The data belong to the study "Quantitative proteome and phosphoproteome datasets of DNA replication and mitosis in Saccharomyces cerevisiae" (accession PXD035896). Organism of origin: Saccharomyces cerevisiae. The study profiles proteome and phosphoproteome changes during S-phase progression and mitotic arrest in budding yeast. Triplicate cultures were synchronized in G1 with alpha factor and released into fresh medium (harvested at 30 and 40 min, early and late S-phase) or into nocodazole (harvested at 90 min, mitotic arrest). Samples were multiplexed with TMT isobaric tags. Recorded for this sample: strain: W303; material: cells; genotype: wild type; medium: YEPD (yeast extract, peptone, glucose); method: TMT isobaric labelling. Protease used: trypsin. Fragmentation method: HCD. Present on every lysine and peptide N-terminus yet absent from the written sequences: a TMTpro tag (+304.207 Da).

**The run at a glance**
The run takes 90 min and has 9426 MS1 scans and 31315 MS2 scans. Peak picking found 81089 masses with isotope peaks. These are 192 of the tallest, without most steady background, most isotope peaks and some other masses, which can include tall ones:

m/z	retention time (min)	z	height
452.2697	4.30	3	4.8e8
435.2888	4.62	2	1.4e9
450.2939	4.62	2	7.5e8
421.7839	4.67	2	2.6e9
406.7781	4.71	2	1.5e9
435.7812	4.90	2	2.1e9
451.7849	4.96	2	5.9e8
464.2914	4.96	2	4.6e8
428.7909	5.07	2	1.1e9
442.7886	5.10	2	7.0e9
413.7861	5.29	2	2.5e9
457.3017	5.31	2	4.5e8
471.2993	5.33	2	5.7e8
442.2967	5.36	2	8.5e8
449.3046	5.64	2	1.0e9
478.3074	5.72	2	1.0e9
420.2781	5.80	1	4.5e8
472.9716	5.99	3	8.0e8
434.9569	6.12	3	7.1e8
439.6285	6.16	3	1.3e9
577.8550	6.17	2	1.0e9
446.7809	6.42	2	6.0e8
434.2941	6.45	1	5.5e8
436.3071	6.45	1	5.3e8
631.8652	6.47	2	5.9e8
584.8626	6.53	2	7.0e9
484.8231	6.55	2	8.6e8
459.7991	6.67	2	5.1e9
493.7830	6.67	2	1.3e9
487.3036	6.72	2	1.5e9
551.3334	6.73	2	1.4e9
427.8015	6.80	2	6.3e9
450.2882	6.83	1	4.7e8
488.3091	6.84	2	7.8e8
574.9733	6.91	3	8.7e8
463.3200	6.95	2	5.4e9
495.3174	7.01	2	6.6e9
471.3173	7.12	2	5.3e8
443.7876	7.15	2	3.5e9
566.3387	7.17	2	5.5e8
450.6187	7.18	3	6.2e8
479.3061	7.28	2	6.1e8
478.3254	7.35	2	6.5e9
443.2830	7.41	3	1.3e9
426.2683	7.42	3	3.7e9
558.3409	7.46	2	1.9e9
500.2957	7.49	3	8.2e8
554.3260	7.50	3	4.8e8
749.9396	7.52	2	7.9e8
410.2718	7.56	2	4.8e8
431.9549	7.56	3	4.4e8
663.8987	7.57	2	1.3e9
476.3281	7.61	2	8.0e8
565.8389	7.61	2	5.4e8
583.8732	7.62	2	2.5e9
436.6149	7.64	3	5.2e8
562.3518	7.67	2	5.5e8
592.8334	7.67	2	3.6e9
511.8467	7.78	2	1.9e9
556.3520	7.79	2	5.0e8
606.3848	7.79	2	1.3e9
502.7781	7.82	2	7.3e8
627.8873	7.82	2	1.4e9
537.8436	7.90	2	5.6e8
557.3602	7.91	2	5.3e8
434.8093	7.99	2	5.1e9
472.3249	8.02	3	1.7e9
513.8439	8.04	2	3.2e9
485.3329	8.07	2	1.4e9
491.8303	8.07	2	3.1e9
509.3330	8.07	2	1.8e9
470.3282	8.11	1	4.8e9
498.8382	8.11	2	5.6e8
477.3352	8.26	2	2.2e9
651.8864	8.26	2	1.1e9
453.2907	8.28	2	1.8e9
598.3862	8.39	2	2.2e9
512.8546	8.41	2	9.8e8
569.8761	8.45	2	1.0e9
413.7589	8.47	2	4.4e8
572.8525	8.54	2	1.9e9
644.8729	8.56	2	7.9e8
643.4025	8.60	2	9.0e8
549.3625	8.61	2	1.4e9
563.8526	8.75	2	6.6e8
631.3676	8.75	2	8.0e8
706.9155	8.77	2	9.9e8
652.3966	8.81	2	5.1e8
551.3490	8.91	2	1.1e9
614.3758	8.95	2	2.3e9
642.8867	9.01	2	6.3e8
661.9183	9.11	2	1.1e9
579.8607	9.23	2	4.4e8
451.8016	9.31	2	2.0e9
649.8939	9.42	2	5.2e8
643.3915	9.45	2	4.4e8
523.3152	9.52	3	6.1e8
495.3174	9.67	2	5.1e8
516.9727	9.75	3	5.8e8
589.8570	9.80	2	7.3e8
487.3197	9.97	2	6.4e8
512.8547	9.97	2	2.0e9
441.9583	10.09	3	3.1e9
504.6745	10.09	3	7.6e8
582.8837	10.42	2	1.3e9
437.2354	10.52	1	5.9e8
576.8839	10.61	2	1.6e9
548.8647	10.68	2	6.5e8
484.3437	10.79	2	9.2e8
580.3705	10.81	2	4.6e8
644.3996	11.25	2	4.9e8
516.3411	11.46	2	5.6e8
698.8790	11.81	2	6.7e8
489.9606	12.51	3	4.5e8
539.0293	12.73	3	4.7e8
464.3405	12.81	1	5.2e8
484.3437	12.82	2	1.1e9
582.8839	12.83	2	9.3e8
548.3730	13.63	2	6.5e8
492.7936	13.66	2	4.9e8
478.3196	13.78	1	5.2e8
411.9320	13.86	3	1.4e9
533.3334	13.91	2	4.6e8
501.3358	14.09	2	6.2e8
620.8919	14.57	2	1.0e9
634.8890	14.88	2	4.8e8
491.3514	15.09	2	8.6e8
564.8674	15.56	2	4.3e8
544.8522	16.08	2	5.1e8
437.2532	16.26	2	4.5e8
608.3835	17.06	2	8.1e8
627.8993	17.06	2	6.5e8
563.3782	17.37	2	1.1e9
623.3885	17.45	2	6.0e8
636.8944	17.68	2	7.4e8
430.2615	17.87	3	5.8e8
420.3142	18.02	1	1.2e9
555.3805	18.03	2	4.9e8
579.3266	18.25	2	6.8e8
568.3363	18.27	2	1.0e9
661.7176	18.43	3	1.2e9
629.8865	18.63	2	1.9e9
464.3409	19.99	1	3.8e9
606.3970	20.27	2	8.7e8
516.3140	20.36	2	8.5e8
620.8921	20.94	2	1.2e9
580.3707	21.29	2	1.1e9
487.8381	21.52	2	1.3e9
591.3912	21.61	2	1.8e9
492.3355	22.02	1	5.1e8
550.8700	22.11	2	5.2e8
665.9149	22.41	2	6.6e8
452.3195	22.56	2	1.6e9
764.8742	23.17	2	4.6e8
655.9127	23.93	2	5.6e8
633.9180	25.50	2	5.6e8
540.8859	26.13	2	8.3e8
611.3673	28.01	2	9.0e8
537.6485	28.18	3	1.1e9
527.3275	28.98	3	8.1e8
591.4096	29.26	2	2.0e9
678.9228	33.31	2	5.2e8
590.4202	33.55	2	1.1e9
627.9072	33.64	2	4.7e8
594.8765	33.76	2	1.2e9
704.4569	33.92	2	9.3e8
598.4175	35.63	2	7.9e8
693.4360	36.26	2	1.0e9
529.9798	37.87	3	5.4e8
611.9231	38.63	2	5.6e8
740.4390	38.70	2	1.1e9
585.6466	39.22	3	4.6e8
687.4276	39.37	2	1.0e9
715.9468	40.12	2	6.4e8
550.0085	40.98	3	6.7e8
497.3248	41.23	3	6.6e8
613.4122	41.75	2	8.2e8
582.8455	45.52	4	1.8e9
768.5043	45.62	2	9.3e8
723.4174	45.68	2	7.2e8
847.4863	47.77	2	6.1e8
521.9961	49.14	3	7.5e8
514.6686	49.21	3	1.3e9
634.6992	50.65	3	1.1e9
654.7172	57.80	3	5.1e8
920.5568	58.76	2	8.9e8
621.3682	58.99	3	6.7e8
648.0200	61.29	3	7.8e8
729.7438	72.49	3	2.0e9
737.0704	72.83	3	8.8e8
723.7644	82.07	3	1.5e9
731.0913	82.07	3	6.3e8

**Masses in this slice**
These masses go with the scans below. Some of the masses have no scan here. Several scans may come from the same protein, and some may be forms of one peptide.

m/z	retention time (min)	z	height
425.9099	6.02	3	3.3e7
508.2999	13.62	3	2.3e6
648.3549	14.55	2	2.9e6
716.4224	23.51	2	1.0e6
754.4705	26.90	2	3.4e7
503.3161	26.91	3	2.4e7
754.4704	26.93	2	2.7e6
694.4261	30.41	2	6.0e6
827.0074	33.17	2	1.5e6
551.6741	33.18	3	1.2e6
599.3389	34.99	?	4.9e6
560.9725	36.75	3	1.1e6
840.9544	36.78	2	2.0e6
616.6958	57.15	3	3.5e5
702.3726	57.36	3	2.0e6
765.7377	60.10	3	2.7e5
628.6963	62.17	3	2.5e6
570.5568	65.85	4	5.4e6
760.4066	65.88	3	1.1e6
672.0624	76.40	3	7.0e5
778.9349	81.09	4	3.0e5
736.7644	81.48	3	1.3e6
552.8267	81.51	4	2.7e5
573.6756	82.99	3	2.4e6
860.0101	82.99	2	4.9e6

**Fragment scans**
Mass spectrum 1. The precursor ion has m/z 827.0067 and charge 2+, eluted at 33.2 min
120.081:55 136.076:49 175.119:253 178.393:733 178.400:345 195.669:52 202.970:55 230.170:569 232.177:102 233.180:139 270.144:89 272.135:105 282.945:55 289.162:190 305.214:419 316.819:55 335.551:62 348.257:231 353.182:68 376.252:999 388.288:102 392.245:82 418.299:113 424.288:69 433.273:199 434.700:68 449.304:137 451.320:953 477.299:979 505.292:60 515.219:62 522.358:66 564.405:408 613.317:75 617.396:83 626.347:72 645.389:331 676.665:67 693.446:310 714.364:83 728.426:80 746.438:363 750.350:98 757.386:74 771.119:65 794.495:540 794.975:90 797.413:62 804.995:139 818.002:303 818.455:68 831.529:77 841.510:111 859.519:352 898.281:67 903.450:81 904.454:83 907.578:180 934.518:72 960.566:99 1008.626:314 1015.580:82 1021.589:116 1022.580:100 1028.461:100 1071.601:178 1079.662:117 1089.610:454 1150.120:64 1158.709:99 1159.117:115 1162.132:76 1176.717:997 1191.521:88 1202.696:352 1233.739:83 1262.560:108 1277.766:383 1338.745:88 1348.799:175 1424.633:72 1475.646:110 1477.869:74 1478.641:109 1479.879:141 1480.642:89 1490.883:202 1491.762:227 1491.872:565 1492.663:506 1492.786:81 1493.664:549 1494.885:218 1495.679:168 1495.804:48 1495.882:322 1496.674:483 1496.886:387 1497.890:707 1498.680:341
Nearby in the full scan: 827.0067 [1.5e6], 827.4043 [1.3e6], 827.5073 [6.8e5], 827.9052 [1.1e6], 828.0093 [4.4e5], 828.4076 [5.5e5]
Matched peaks: 451.320 y1 +K; 564.405 y2 +L; 693.446 y3 +E; 794.495 y4 +T; 907.578 y5 +L; 1008.626 y6 +T; 1079.662 y7 +A; 1176.717 y8 +P; 1277.766 y9 +T; 376.252 b1 +A; 477.299 b2 +T; 645.389 b4 +PA; 746.438 b5 +T; 859.519 b6 +L; 960.566 b7 +T; 1089.610 b8 +E; 1202.696 b9 +L; 1158.709 y8-18; 728.426 b5-18; 841.510 b6-18; 1071.601 b8-18; 348.257 a1; 449.304 a2; 617.396 a4; 831.529 a6; 818.002 p-18^2; 270.144 internal TPA; 613.317 internal PATLTE; 305.214 whole tag
Candidate peptides:
1. ATPATLTELK	firm

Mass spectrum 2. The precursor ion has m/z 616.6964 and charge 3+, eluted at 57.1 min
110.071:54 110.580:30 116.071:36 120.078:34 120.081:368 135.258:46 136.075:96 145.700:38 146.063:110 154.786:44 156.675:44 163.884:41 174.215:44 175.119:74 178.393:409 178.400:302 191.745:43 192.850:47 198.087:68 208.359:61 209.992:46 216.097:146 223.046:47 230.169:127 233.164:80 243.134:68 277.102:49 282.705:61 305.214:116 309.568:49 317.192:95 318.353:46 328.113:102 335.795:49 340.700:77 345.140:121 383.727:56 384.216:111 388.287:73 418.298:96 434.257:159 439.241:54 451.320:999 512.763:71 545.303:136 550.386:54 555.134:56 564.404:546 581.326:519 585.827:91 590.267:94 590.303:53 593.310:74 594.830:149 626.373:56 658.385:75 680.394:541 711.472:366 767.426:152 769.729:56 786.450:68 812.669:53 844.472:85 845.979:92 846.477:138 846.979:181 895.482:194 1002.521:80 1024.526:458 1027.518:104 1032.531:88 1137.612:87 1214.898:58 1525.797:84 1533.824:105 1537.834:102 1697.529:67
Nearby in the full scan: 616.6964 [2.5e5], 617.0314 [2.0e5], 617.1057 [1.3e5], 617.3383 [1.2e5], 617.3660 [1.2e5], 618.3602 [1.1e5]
Matched peaks: 451.320 y1 +K; 564.404 y2 +I; 282.705 y2^2; 711.472 y3 +F; 434.257 b1 +E; 581.326 b2 +F; 680.394 b3 +V; 767.426 b4 +S; 895.482 b5 +Q; 1024.526 b6 +E; 1137.612 b7 +L; 198.087 internal SQ-18; 216.097 internal SQ; 243.134 internal EL; 345.140 internal SQE; 120.081 F immonium; 305.214 whole tag
Candidate peptides:
1. EFVSQELFIK	firm

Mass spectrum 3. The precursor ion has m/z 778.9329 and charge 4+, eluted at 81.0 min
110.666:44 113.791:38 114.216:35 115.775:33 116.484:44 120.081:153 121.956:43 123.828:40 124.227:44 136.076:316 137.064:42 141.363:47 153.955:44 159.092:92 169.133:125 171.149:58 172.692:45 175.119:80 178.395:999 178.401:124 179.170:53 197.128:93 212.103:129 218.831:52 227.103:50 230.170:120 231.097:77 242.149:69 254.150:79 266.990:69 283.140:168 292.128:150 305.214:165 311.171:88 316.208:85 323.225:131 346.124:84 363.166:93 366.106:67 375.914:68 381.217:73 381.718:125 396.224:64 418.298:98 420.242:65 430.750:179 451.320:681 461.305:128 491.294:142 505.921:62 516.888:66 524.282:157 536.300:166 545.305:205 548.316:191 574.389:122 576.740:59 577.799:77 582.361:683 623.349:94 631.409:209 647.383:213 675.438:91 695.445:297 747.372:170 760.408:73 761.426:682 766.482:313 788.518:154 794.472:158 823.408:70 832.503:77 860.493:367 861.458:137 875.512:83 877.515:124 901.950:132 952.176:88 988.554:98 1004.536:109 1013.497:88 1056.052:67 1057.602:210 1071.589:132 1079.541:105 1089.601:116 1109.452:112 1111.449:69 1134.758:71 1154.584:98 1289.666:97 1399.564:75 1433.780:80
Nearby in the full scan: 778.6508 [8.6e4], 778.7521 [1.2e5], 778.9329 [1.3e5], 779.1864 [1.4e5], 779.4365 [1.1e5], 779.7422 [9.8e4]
Matched peaks: 451.320 y1 +K; 582.361 y2 +M; 695.445 y3 +I; 766.482 y4 +A; 1057.602 y6 +YQ; 491.294 b1 +W; 548.316 b2 +G; 647.383 b3 +V; 761.426 b4 +N; 860.493 b5 +V; 988.554 b6 +Q; 1089.601 b7 +T; 1433.780 b11; 877.515 y5-17; 1071.589 b7-18; 832.503 a5; 283.140 internal PAN; 363.166 internal YQA; 396.224 internal PANL; 524.282 internal PANLQ; 623.349 internal PANLQV; 136.076 Y immonium; 159.092 W immonium; 305.214 whole tag
Candidate peptides:
1. WGVNVQTLSGSPANLQVYQAIMK	firm

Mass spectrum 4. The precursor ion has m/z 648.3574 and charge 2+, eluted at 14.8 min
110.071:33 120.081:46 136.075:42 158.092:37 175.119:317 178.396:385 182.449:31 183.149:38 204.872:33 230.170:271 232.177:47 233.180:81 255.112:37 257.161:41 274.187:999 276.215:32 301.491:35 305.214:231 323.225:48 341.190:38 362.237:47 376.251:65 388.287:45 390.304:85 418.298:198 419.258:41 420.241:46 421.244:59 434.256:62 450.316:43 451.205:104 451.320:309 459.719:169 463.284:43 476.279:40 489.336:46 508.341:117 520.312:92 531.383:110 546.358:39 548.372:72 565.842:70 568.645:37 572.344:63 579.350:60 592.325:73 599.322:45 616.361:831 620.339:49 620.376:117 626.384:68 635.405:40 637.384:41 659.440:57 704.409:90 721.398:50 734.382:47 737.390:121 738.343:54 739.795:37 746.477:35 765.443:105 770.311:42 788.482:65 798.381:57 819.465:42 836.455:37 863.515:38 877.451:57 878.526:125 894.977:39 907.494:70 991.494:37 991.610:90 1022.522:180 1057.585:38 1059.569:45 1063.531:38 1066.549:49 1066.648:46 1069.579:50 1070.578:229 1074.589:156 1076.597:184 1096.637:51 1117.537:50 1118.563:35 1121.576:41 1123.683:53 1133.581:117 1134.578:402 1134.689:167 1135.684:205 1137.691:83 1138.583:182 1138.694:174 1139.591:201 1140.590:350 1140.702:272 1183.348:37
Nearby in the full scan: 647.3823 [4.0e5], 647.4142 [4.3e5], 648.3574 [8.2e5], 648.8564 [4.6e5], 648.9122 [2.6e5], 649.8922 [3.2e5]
Matched peaks: 175.119 y1 +R; 274.187 y2 +V; 877.451 y8; 419.258 b1 +N; 476.279 b2 +G; 737.390 b4 +FN; 836.455 b5 +V; 907.494 b6 +A; 1022.522 b7 +D; 1121.576 b8 +V; 158.092 y1-17; 257.161 y2-17; 120.081 F immonium; 305.214 whole tag
Candidate peptides:
1. NGFNVADVR	firm

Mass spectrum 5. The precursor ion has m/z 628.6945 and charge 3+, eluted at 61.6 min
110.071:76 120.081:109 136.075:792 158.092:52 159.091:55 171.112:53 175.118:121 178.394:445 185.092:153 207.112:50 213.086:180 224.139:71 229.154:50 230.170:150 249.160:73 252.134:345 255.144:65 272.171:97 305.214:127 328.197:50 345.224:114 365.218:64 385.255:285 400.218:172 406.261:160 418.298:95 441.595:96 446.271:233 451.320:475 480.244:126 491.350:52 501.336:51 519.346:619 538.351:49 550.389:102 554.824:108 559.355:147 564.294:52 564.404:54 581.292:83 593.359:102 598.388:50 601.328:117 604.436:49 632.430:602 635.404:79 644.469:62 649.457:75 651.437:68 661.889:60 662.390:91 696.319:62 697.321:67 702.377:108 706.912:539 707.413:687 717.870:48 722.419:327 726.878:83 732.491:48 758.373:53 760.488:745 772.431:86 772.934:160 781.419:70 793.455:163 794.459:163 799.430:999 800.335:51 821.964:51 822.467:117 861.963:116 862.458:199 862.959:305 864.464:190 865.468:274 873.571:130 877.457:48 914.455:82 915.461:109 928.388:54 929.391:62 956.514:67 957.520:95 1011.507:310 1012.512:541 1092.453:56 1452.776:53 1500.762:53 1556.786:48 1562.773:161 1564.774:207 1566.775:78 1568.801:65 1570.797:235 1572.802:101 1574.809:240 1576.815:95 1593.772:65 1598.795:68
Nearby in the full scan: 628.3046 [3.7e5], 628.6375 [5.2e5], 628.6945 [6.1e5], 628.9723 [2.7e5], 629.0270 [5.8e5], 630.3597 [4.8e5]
Matched peaks: 175.118 y1 +R; 272.171 y2 +P; 385.255 y3 +L; 601.328 y5 +TD; 702.377 y6 +T; 799.430 y7 +P; 400.218 y7^2; 914.455 y8 +D; 1011.507 y9 +P; 406.261 b1 +T; 519.346 b2 +L; 632.430 b3 +L; 760.488 b4 +Q; 873.571 b5 +L; 158.092 y1-17; 255.144 y2-17; 781.419 y7-18; 501.336 b2-18; 491.350 a2; 604.436 a3; 732.491 a4; 305.214 whole tag
Candidate peptides:
1. TLLQLPDPTTDLPR	firm

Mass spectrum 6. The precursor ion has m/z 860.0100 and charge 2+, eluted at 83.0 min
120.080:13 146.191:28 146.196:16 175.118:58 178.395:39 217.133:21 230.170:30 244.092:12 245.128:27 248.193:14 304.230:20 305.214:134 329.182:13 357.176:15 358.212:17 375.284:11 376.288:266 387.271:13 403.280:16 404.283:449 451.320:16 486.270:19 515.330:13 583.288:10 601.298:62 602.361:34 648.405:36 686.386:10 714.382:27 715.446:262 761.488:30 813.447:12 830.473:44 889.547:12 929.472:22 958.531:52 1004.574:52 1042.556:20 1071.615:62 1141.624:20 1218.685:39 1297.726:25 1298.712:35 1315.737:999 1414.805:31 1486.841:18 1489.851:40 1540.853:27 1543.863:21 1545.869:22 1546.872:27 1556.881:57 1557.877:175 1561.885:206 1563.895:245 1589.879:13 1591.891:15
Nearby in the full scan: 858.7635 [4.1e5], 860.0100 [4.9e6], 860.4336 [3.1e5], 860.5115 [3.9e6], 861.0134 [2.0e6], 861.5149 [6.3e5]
Matched peaks: 175.118 y1 +R; 387.271 y3 +LV; 515.330 y4 +Q; 602.361 y5 +S; 715.446 y6 +I; 830.473 y7 +D; 958.531 y8 +Q; 1071.615 y9 +L; 1218.685 y10 +F; 1315.737 y11 +P; 404.283 b1 +V; 648.405 b3 +PF; 761.488 b4 +L; 889.547 b5 +Q; 1004.574 b6 +D; 813.447 y7-17; 1297.726 y11-18; 1298.712 y11-17; 376.288 a1; 217.133 internal PF-28; 244.092 internal QD; 245.128 internal PF; 329.182 internal ISQ; 357.176 internal LQD; 358.212 internal PFL; 486.270 internal PFLQ; 601.298 internal PFLQD; 714.382 internal PFLQDI; 120.080 F immonium; 305.214 whole tag
Candidate peptides:
1. VPFLQDISQLVR	firm

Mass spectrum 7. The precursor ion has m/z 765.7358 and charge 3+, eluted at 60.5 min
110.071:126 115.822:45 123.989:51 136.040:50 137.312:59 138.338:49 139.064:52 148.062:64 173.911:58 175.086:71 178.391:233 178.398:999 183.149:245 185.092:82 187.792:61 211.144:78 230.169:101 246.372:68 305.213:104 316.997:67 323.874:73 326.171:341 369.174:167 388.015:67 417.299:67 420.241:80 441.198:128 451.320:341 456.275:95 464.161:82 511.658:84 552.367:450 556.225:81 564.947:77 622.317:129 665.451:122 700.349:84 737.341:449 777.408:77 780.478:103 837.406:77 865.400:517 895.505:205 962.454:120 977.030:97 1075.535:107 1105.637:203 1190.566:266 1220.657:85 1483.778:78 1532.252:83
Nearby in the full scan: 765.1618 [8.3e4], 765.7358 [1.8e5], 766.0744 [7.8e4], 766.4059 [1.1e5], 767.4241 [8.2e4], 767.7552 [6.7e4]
Matched peaks: 451.320 y1 +K; 552.367 y2 +T; 665.451 y3 +L; 780.478 y4 +D; 895.505 y5 +D; 1105.637 y7 +PL; 1220.657 y8 +D; 420.241 b1 +D; 622.317 b2 +W[+15.9949]; 737.341 b3 +D; 865.400 b4 +Q; 962.454 b5 +P; 1075.535 b6 +I; 1190.566 b7 +D; 837.406 a4; 183.149 internal PI-28; 211.144 internal PI; 326.171 internal PID; 441.198 internal DPLD; 305.213 whole tag
Candidate peptides:
1. DW[+15.9949]DQPIDPLDDLTK	good

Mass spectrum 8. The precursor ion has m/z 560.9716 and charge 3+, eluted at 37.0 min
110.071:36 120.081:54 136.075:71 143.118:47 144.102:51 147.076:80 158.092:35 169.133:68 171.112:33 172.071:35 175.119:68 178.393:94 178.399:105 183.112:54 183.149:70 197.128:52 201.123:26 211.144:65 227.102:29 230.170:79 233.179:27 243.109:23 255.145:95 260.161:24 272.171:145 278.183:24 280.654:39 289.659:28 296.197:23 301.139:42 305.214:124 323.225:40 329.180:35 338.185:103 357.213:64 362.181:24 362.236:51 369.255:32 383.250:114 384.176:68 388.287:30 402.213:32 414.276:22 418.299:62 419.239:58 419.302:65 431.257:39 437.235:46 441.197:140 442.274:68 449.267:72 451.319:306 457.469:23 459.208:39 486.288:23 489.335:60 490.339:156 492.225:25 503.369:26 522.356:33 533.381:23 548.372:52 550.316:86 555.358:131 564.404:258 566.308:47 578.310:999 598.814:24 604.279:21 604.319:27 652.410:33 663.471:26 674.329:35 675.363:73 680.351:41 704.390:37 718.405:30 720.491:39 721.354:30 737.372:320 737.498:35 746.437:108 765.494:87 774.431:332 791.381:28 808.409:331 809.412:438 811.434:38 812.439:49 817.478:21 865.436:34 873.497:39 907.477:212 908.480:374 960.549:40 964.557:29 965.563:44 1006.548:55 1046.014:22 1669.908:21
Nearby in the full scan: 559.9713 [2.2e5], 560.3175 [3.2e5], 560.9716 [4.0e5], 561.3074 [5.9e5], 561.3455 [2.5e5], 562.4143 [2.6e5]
Matched peaks: 175.119 y1 +R; 272.171 y2 +P; 419.239 y3 +F; 566.308 y4 +F; 680.351 y5 +N; 737.372 y6 +G; 808.409 y7 +A; 907.477 y8 +V; 1006.548 y9 +V; 362.236 b1 +G; 449.267 b2 +S; 578.310 b3 +E; 675.363 b4 +P; 774.431 b5 +V; 873.497 b6 +V; 158.092 y1-17; 255.145 y2-17; 402.213 y3-17; 791.381 y7-17; 431.257 b2-18; 550.316 a3; 746.437 a5; 243.109 internal AGN; 296.197 internal PVV; 120.081 F immonium; 305.214 whole tag
Candidate peptides:
1. GSEPVVAGNFFPR	firm

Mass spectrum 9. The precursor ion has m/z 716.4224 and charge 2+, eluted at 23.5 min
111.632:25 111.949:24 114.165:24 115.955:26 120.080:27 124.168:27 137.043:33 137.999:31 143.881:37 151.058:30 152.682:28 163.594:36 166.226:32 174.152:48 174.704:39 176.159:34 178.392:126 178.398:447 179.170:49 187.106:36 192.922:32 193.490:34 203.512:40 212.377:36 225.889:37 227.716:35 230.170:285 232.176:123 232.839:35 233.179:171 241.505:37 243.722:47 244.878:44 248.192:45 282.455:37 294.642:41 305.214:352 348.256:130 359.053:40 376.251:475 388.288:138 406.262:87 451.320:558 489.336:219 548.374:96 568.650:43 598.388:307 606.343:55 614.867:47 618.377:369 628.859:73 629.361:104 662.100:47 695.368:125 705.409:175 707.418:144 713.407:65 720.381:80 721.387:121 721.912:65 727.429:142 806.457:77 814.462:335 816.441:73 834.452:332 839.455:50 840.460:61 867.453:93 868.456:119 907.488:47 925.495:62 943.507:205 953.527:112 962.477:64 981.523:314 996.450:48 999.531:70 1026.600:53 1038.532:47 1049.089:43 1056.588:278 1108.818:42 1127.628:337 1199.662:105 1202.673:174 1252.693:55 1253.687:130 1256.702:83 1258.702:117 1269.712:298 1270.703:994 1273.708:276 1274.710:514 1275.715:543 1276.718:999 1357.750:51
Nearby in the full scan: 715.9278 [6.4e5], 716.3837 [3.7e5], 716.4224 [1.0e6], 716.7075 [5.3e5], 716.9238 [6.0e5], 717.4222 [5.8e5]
Matched peaks: 451.320 y1 +K; 598.388 y2 +F; 727.429 y3 +E; 814.462 y4 +S; 943.507 y5 +E; 1056.588 y6 +L; 376.251 b1 +A; 489.336 b2 +L; 618.377 b3 +E; 705.409 b4 +S; 834.452 b5 +E; 981.523 b6 +F; 925.495 y5-18; 816.441 b5-18; 348.256 a1; 806.457 a5; 953.527 a6; 707.418 p-18^2; 120.080 F immonium; 305.214 whole tag
Candidate peptides:
1. ALESEFK	firm

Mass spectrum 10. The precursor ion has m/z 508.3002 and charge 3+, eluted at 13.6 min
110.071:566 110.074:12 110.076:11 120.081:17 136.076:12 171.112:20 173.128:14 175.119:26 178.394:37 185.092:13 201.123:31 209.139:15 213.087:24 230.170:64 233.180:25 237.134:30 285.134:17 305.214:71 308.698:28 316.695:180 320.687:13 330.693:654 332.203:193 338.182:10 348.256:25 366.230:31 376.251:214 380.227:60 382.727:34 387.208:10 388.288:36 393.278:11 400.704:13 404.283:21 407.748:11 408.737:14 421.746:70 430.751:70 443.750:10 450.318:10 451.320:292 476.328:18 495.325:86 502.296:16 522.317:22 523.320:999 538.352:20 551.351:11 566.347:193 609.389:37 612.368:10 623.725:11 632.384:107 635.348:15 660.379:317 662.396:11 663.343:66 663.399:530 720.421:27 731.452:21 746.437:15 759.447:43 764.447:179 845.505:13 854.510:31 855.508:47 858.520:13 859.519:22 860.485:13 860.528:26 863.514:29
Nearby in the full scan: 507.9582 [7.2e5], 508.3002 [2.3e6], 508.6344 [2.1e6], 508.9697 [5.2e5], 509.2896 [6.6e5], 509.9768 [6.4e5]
Matched peaks: 451.320 y1 +K; 566.347 y2 +D; 663.399 y3 +P; 332.203 y3^2; 764.447 y4 +T; 382.727 y4^2; 863.514 y5 +V; 376.251 b1 +A; 523.320 b2 +F; 660.379 b3 +H; 330.693 b3^2; 759.447 b4 +V; 380.227 b4^2; 430.751 b5^2 +T; 746.437 y4-18; 845.505 y5-18; 421.746 b5-18^2; 348.256 a1; 495.325 a2; 632.384 a3; 731.452 a4; 502.296 p-18^3; 173.128 internal VT-28; 185.092 internal PD-28; 201.123 internal VT; 209.139 internal HV-28; 213.087 internal PD; 237.134 internal HV; 285.134 internal FH; 338.182 internal HVT; 110.071 H immonium; 120.081 F immonium; 305.214 whole tag
Candidate peptides:
1. AFHVTPDK	firm

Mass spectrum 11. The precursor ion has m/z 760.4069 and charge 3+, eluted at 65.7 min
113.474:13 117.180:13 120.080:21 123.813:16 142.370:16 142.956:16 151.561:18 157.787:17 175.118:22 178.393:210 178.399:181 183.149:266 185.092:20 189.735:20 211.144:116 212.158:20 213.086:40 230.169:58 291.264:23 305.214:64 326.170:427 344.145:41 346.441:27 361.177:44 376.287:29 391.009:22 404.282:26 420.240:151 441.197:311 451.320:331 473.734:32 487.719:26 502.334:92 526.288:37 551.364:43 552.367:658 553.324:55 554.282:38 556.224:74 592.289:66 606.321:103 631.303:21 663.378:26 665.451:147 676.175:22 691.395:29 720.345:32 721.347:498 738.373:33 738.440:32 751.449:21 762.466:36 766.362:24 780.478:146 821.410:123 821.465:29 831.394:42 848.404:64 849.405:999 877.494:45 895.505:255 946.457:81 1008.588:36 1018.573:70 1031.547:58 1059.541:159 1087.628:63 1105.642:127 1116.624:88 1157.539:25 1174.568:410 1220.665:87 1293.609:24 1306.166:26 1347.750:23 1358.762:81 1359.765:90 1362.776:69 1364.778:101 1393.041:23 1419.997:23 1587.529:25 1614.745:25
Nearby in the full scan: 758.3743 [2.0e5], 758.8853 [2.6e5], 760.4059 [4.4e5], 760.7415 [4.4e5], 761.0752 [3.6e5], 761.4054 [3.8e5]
Relative to scan 7, the neutral mass is about 15.99 Da lighter. Shared peaks include that scan's b1, y1, y2, y3, y4, y5, y7 and y8. Moved by the same mass: that scan's b2 to 606.321, b3 to 721.347, b4 to 849.405, b5 to 946.457, b6 to 1059.541.
Matched peaks: 451.320 y1 +K; 552.367 y2 +T; 665.451 y3 +L; 780.478 y4 +D; 895.505 y5 +D; 1008.588 y6 +L; 1105.642 y7 +P; 553.324 y7^2; 1220.665 y8 +D; 420.240 b1 +D; 606.321 b2 +W; 721.347 b3 +D; 849.405 b4 +Q; 946.457 b5 +P; 1059.541 b6 +I; 1174.568 b7 +D; 1614.745 b11; 762.466 y4-18; 877.494 y5-18; 1087.628 y7-18; 831.394 b4-18; 1157.539 b7-17; 821.410 a4; 1031.547 a6; 183.149 internal PI-28; 185.092 internal DP-28; 211.144 internal PI; 213.086 internal DP; 326.170 internal PID; 344.145 internal LDD; 441.197 internal DPLD; 554.282 internal PLDDL; 305.214 whole tag
Candidate peptides:
1. DWDQPIDPLDDLTK	firm

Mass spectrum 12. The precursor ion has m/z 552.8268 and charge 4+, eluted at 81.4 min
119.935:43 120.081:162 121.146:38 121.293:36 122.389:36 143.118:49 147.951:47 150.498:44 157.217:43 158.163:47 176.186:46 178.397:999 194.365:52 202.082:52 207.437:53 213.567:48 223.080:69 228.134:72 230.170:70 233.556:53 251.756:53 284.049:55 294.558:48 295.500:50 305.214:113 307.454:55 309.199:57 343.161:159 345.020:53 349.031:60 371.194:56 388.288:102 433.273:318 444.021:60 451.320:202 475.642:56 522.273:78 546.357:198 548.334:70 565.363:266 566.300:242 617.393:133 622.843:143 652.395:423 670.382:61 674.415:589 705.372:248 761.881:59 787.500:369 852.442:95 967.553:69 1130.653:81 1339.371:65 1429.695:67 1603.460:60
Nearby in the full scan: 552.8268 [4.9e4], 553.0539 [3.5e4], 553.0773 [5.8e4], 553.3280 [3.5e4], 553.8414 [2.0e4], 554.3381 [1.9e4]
Matched peaks: 451.320 y1 +K; 565.363 y2 +N; 652.395 y3 +S; 433.273 b1 +Q; 546.357 b2 +L; 617.393 b3 +A; 674.415 b4 +G; 787.500 b5 +I; 343.161 internal LND; 305.214 whole tag
Candidate peptides:
1. QLAGILNDLSNLSNK	firm

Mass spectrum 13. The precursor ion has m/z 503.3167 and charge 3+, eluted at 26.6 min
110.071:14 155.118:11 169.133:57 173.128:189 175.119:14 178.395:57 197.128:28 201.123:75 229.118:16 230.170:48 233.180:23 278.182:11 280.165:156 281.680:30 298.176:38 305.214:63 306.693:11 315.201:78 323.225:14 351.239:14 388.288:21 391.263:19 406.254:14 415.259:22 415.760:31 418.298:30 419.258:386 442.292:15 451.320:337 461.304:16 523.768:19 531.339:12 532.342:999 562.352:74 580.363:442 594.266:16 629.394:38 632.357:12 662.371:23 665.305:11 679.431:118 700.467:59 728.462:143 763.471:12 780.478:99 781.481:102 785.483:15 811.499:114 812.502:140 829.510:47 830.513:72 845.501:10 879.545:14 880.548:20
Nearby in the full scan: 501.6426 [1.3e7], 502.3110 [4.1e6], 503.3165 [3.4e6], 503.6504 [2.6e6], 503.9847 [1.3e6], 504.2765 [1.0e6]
Matched peaks: 451.320 y1 +K; 580.363 y2 +E; 679.431 y3 +V; 780.478 y4 +T; 879.545 y5 +V; 419.258 b1 +N; 532.342 b2 +L; 629.394 b3 +P; 728.462 b4 +V; 829.510 b5 +T; 562.352 y2-18; 281.680 y2-18^2; 811.499 b5-18; 391.263 a1; 700.467 a4; 169.133 internal PV-28; 173.128 internal VT-28; 197.128 internal PV; 201.123 internal VT; 229.118 internal VE; 280.165 internal PVT-18; 298.176 internal PVT; 305.214 whole tag
Candidate peptides:
1. NLPVTVEK	firm

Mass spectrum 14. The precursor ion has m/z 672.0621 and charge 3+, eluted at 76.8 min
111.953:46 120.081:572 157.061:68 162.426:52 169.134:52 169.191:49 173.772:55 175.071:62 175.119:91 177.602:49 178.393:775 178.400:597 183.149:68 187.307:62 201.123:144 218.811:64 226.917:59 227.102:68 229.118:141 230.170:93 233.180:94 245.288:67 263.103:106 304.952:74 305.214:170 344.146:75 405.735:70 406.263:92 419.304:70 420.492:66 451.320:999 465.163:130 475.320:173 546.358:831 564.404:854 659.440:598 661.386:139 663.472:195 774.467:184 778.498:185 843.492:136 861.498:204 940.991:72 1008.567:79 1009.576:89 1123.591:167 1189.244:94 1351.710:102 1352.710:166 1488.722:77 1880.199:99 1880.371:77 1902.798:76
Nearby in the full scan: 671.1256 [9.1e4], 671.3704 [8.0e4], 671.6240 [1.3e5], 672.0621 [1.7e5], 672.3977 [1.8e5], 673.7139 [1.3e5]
Matched peaks: 451.320 y1 +K; 564.404 y2 +I; 663.472 y3 +V; 778.498 y4 +D; 475.320 b2 +GL; 546.358 b3 +A; 659.440 b4 +L; 774.467 b5 +N[+0.9840]; 861.498 b6 +S; 1008.567 b7 +F; 1123.591 b8 +D; 1351.710 b10 +LD; 843.492 b6-18; 201.123 internal LN[+0.9840]-28; 229.118 internal LN[+0.9840]; 263.103 internal FD; 344.146 internal DLD; 465.163 internal N[+0.9840]SFD; 120.081 F immonium; 305.214 whole tag; 1009.576 b7 M+1; 1352.710 b10 M+1
Candidate peptides:
1. GLALN[+0.9840]SFDLDVIK	firm

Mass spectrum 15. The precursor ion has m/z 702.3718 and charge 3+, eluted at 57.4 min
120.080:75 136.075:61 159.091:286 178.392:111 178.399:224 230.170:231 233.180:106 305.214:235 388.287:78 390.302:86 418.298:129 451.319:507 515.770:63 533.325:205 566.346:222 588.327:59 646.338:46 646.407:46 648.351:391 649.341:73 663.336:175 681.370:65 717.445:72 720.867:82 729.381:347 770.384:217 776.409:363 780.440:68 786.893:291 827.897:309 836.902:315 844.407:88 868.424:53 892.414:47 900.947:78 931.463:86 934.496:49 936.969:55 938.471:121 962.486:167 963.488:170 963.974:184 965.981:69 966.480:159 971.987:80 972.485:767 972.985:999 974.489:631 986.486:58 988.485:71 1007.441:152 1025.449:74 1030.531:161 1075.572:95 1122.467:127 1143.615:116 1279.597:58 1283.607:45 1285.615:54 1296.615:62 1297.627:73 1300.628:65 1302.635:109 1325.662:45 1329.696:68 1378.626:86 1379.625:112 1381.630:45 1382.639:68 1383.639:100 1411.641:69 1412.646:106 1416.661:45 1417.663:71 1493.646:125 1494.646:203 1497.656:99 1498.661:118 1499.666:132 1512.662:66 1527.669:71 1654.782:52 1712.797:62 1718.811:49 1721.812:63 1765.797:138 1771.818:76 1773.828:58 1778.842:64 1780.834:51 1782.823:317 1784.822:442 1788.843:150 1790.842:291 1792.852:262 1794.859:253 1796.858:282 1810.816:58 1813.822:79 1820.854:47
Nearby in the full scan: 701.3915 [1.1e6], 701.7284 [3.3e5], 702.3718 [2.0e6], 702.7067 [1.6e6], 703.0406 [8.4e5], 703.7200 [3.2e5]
Matched peaks: 451.319 y1 +K; 566.346 y2 +D; 681.370 y3 +D; 780.440 y4 +V; 931.463 y5 +E[+21.9819]; 1030.531 y6 +V; 515.770 y6^2; 1143.615 y7 +L; 1329.696 y8 +W; 729.381 y9^2 +Q; 786.893 y10^2 +D; 844.407 y11^2 +D; 418.298 b1 +L; 533.325 b2 +D; 648.351 b3 +D; 776.409 b4 +Q; 962.486 b5 +W; 1075.572 b6 +L; 1325.662 b8 +VE[+21.9819]; 1654.782 b11 +VDD; 720.867 y9-17^2; 390.302 a1; 934.496 a5; 159.091 W immonium; 305.214 whole tag; 963.488 b5 M+1
Candidate peptides:
1. LDDQWLVEVDDK + a sodium ion in place of a proton (+21.982 Da) (site open)	good

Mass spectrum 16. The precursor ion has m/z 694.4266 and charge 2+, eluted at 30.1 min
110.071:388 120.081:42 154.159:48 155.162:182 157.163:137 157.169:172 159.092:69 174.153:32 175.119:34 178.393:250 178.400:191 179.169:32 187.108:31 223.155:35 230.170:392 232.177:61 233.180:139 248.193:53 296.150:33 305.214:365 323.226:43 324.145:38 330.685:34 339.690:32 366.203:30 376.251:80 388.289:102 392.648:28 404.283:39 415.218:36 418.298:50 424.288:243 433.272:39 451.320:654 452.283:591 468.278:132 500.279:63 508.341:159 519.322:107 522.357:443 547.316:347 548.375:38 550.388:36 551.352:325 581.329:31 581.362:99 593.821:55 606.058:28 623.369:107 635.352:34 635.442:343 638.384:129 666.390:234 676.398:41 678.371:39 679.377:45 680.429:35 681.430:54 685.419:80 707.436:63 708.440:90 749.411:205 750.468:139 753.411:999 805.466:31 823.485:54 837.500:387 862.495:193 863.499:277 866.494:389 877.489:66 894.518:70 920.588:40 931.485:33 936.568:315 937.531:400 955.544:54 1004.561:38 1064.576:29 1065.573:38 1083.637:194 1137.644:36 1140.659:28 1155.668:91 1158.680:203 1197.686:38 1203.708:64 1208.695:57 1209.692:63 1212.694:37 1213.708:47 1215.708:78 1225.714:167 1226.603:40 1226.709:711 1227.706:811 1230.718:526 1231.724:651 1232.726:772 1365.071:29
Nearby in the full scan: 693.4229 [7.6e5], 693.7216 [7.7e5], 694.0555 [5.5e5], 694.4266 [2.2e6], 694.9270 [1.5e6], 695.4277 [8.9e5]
Matched peaks: 451.320 y1 +K; 522.357 y2 +A; 635.442 y3 +I; 750.468 y4 +D; 837.500 y5 +S; 936.568 y6 +V; 452.283 b1 +F; 551.352 b2 +V; 638.384 b3 +S; 753.411 b4 +D; 866.494 b5 +I; 937.531 b6 +A; 424.288 a1; 685.419 p-18^2; 415.218 internal VSDI; 120.081 F immonium; 305.214 whole tag
Candidate peptides:
1. FVSDIAK	firm

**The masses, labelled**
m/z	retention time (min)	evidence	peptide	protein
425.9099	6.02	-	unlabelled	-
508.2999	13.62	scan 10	AFHVTPDK	SHM2
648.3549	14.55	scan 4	NGFNVADVR	TAF10
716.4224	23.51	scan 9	ALESEFK	SHM2
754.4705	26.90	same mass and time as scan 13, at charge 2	NLPVTVEK	RRS1
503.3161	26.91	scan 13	NLPVTVEK	RRS1
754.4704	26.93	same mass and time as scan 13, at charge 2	NLPVTVEK	RRS1
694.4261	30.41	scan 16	FVSDIAK	TAF10
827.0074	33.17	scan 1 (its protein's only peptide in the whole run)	ATPATLTELK	SRB2 (rests on one peptide)
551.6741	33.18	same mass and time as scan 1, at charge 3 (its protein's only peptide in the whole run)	ATPATLTELK	SRB2 (rests on one peptide)
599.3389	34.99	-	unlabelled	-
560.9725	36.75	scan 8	GSEPVVAGNFFPR	DAP1
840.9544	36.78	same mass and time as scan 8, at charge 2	GSEPVVAGNFFPR	DAP1
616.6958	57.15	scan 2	EFVSQELFIK	GCN1
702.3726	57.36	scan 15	LDDQWLVEVDDK with a sodium ion in place of a proton (+21.982 Da); the site is not settled	RRS1
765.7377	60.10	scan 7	DW[+15.9949]DQPIDPLDDLTK	DAP1
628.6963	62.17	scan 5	TLLQLPDPTTDLPR	RRS1
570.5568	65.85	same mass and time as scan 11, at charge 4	DWDQPIDPLDDLTK	DAP1
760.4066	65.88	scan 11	DWDQPIDPLDDLTK	DAP1
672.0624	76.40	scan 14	GLALN[+0.9840]SFDLDVIK	DAP1
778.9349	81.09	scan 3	WGVNVQTLSGSPANLQVYQAIMK	SHM2
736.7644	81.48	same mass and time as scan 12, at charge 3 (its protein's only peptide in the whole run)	QLAGILNDLSNLSNK	RRP12 (rests on one peptide)
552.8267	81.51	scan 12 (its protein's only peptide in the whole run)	QLAGILNDLSNLSNK	RRP12 (rests on one peptide)
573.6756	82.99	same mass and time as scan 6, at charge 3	VPFLQDISQLVR	GCN1
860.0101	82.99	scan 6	VPFLQDISQLVR	GCN1

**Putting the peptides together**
- Scans 2 and 6: 2 peptides of eIF-2-alpha kinase activator GCN1 (GCN1, P33892). These scans cover residues 27-38 and 281-290 of its 2672 residues.
- Scans 3, 9 and 10: 3 peptides of Serine hydroxymethyltransferase, cytosolic (SHM2, P37291). These scans cover residues 94-124 and 328-334 of its 469 residues.
- Scans 4 and 16: 2 peptides of SAGA complex/transcription factor TFIID complex subunit TAF10 (TAF10, Q12030). These scans cover residues 100-108 and 120-126 of its 206 residues.
- Scans 5, 13 and 15: 3 peptides of Regulator of ribosome biosynthesis (RRS1, Q08746). These scans cover residues 8-15, 88-101 and 154-165 of its 203 residues.
- Scans 7, 8, 11 and 14: 3 peptides of Damage response protein 1 (DAP1, Q12091). These scans cover residues 35-47 and 95-121 of its 152 residues.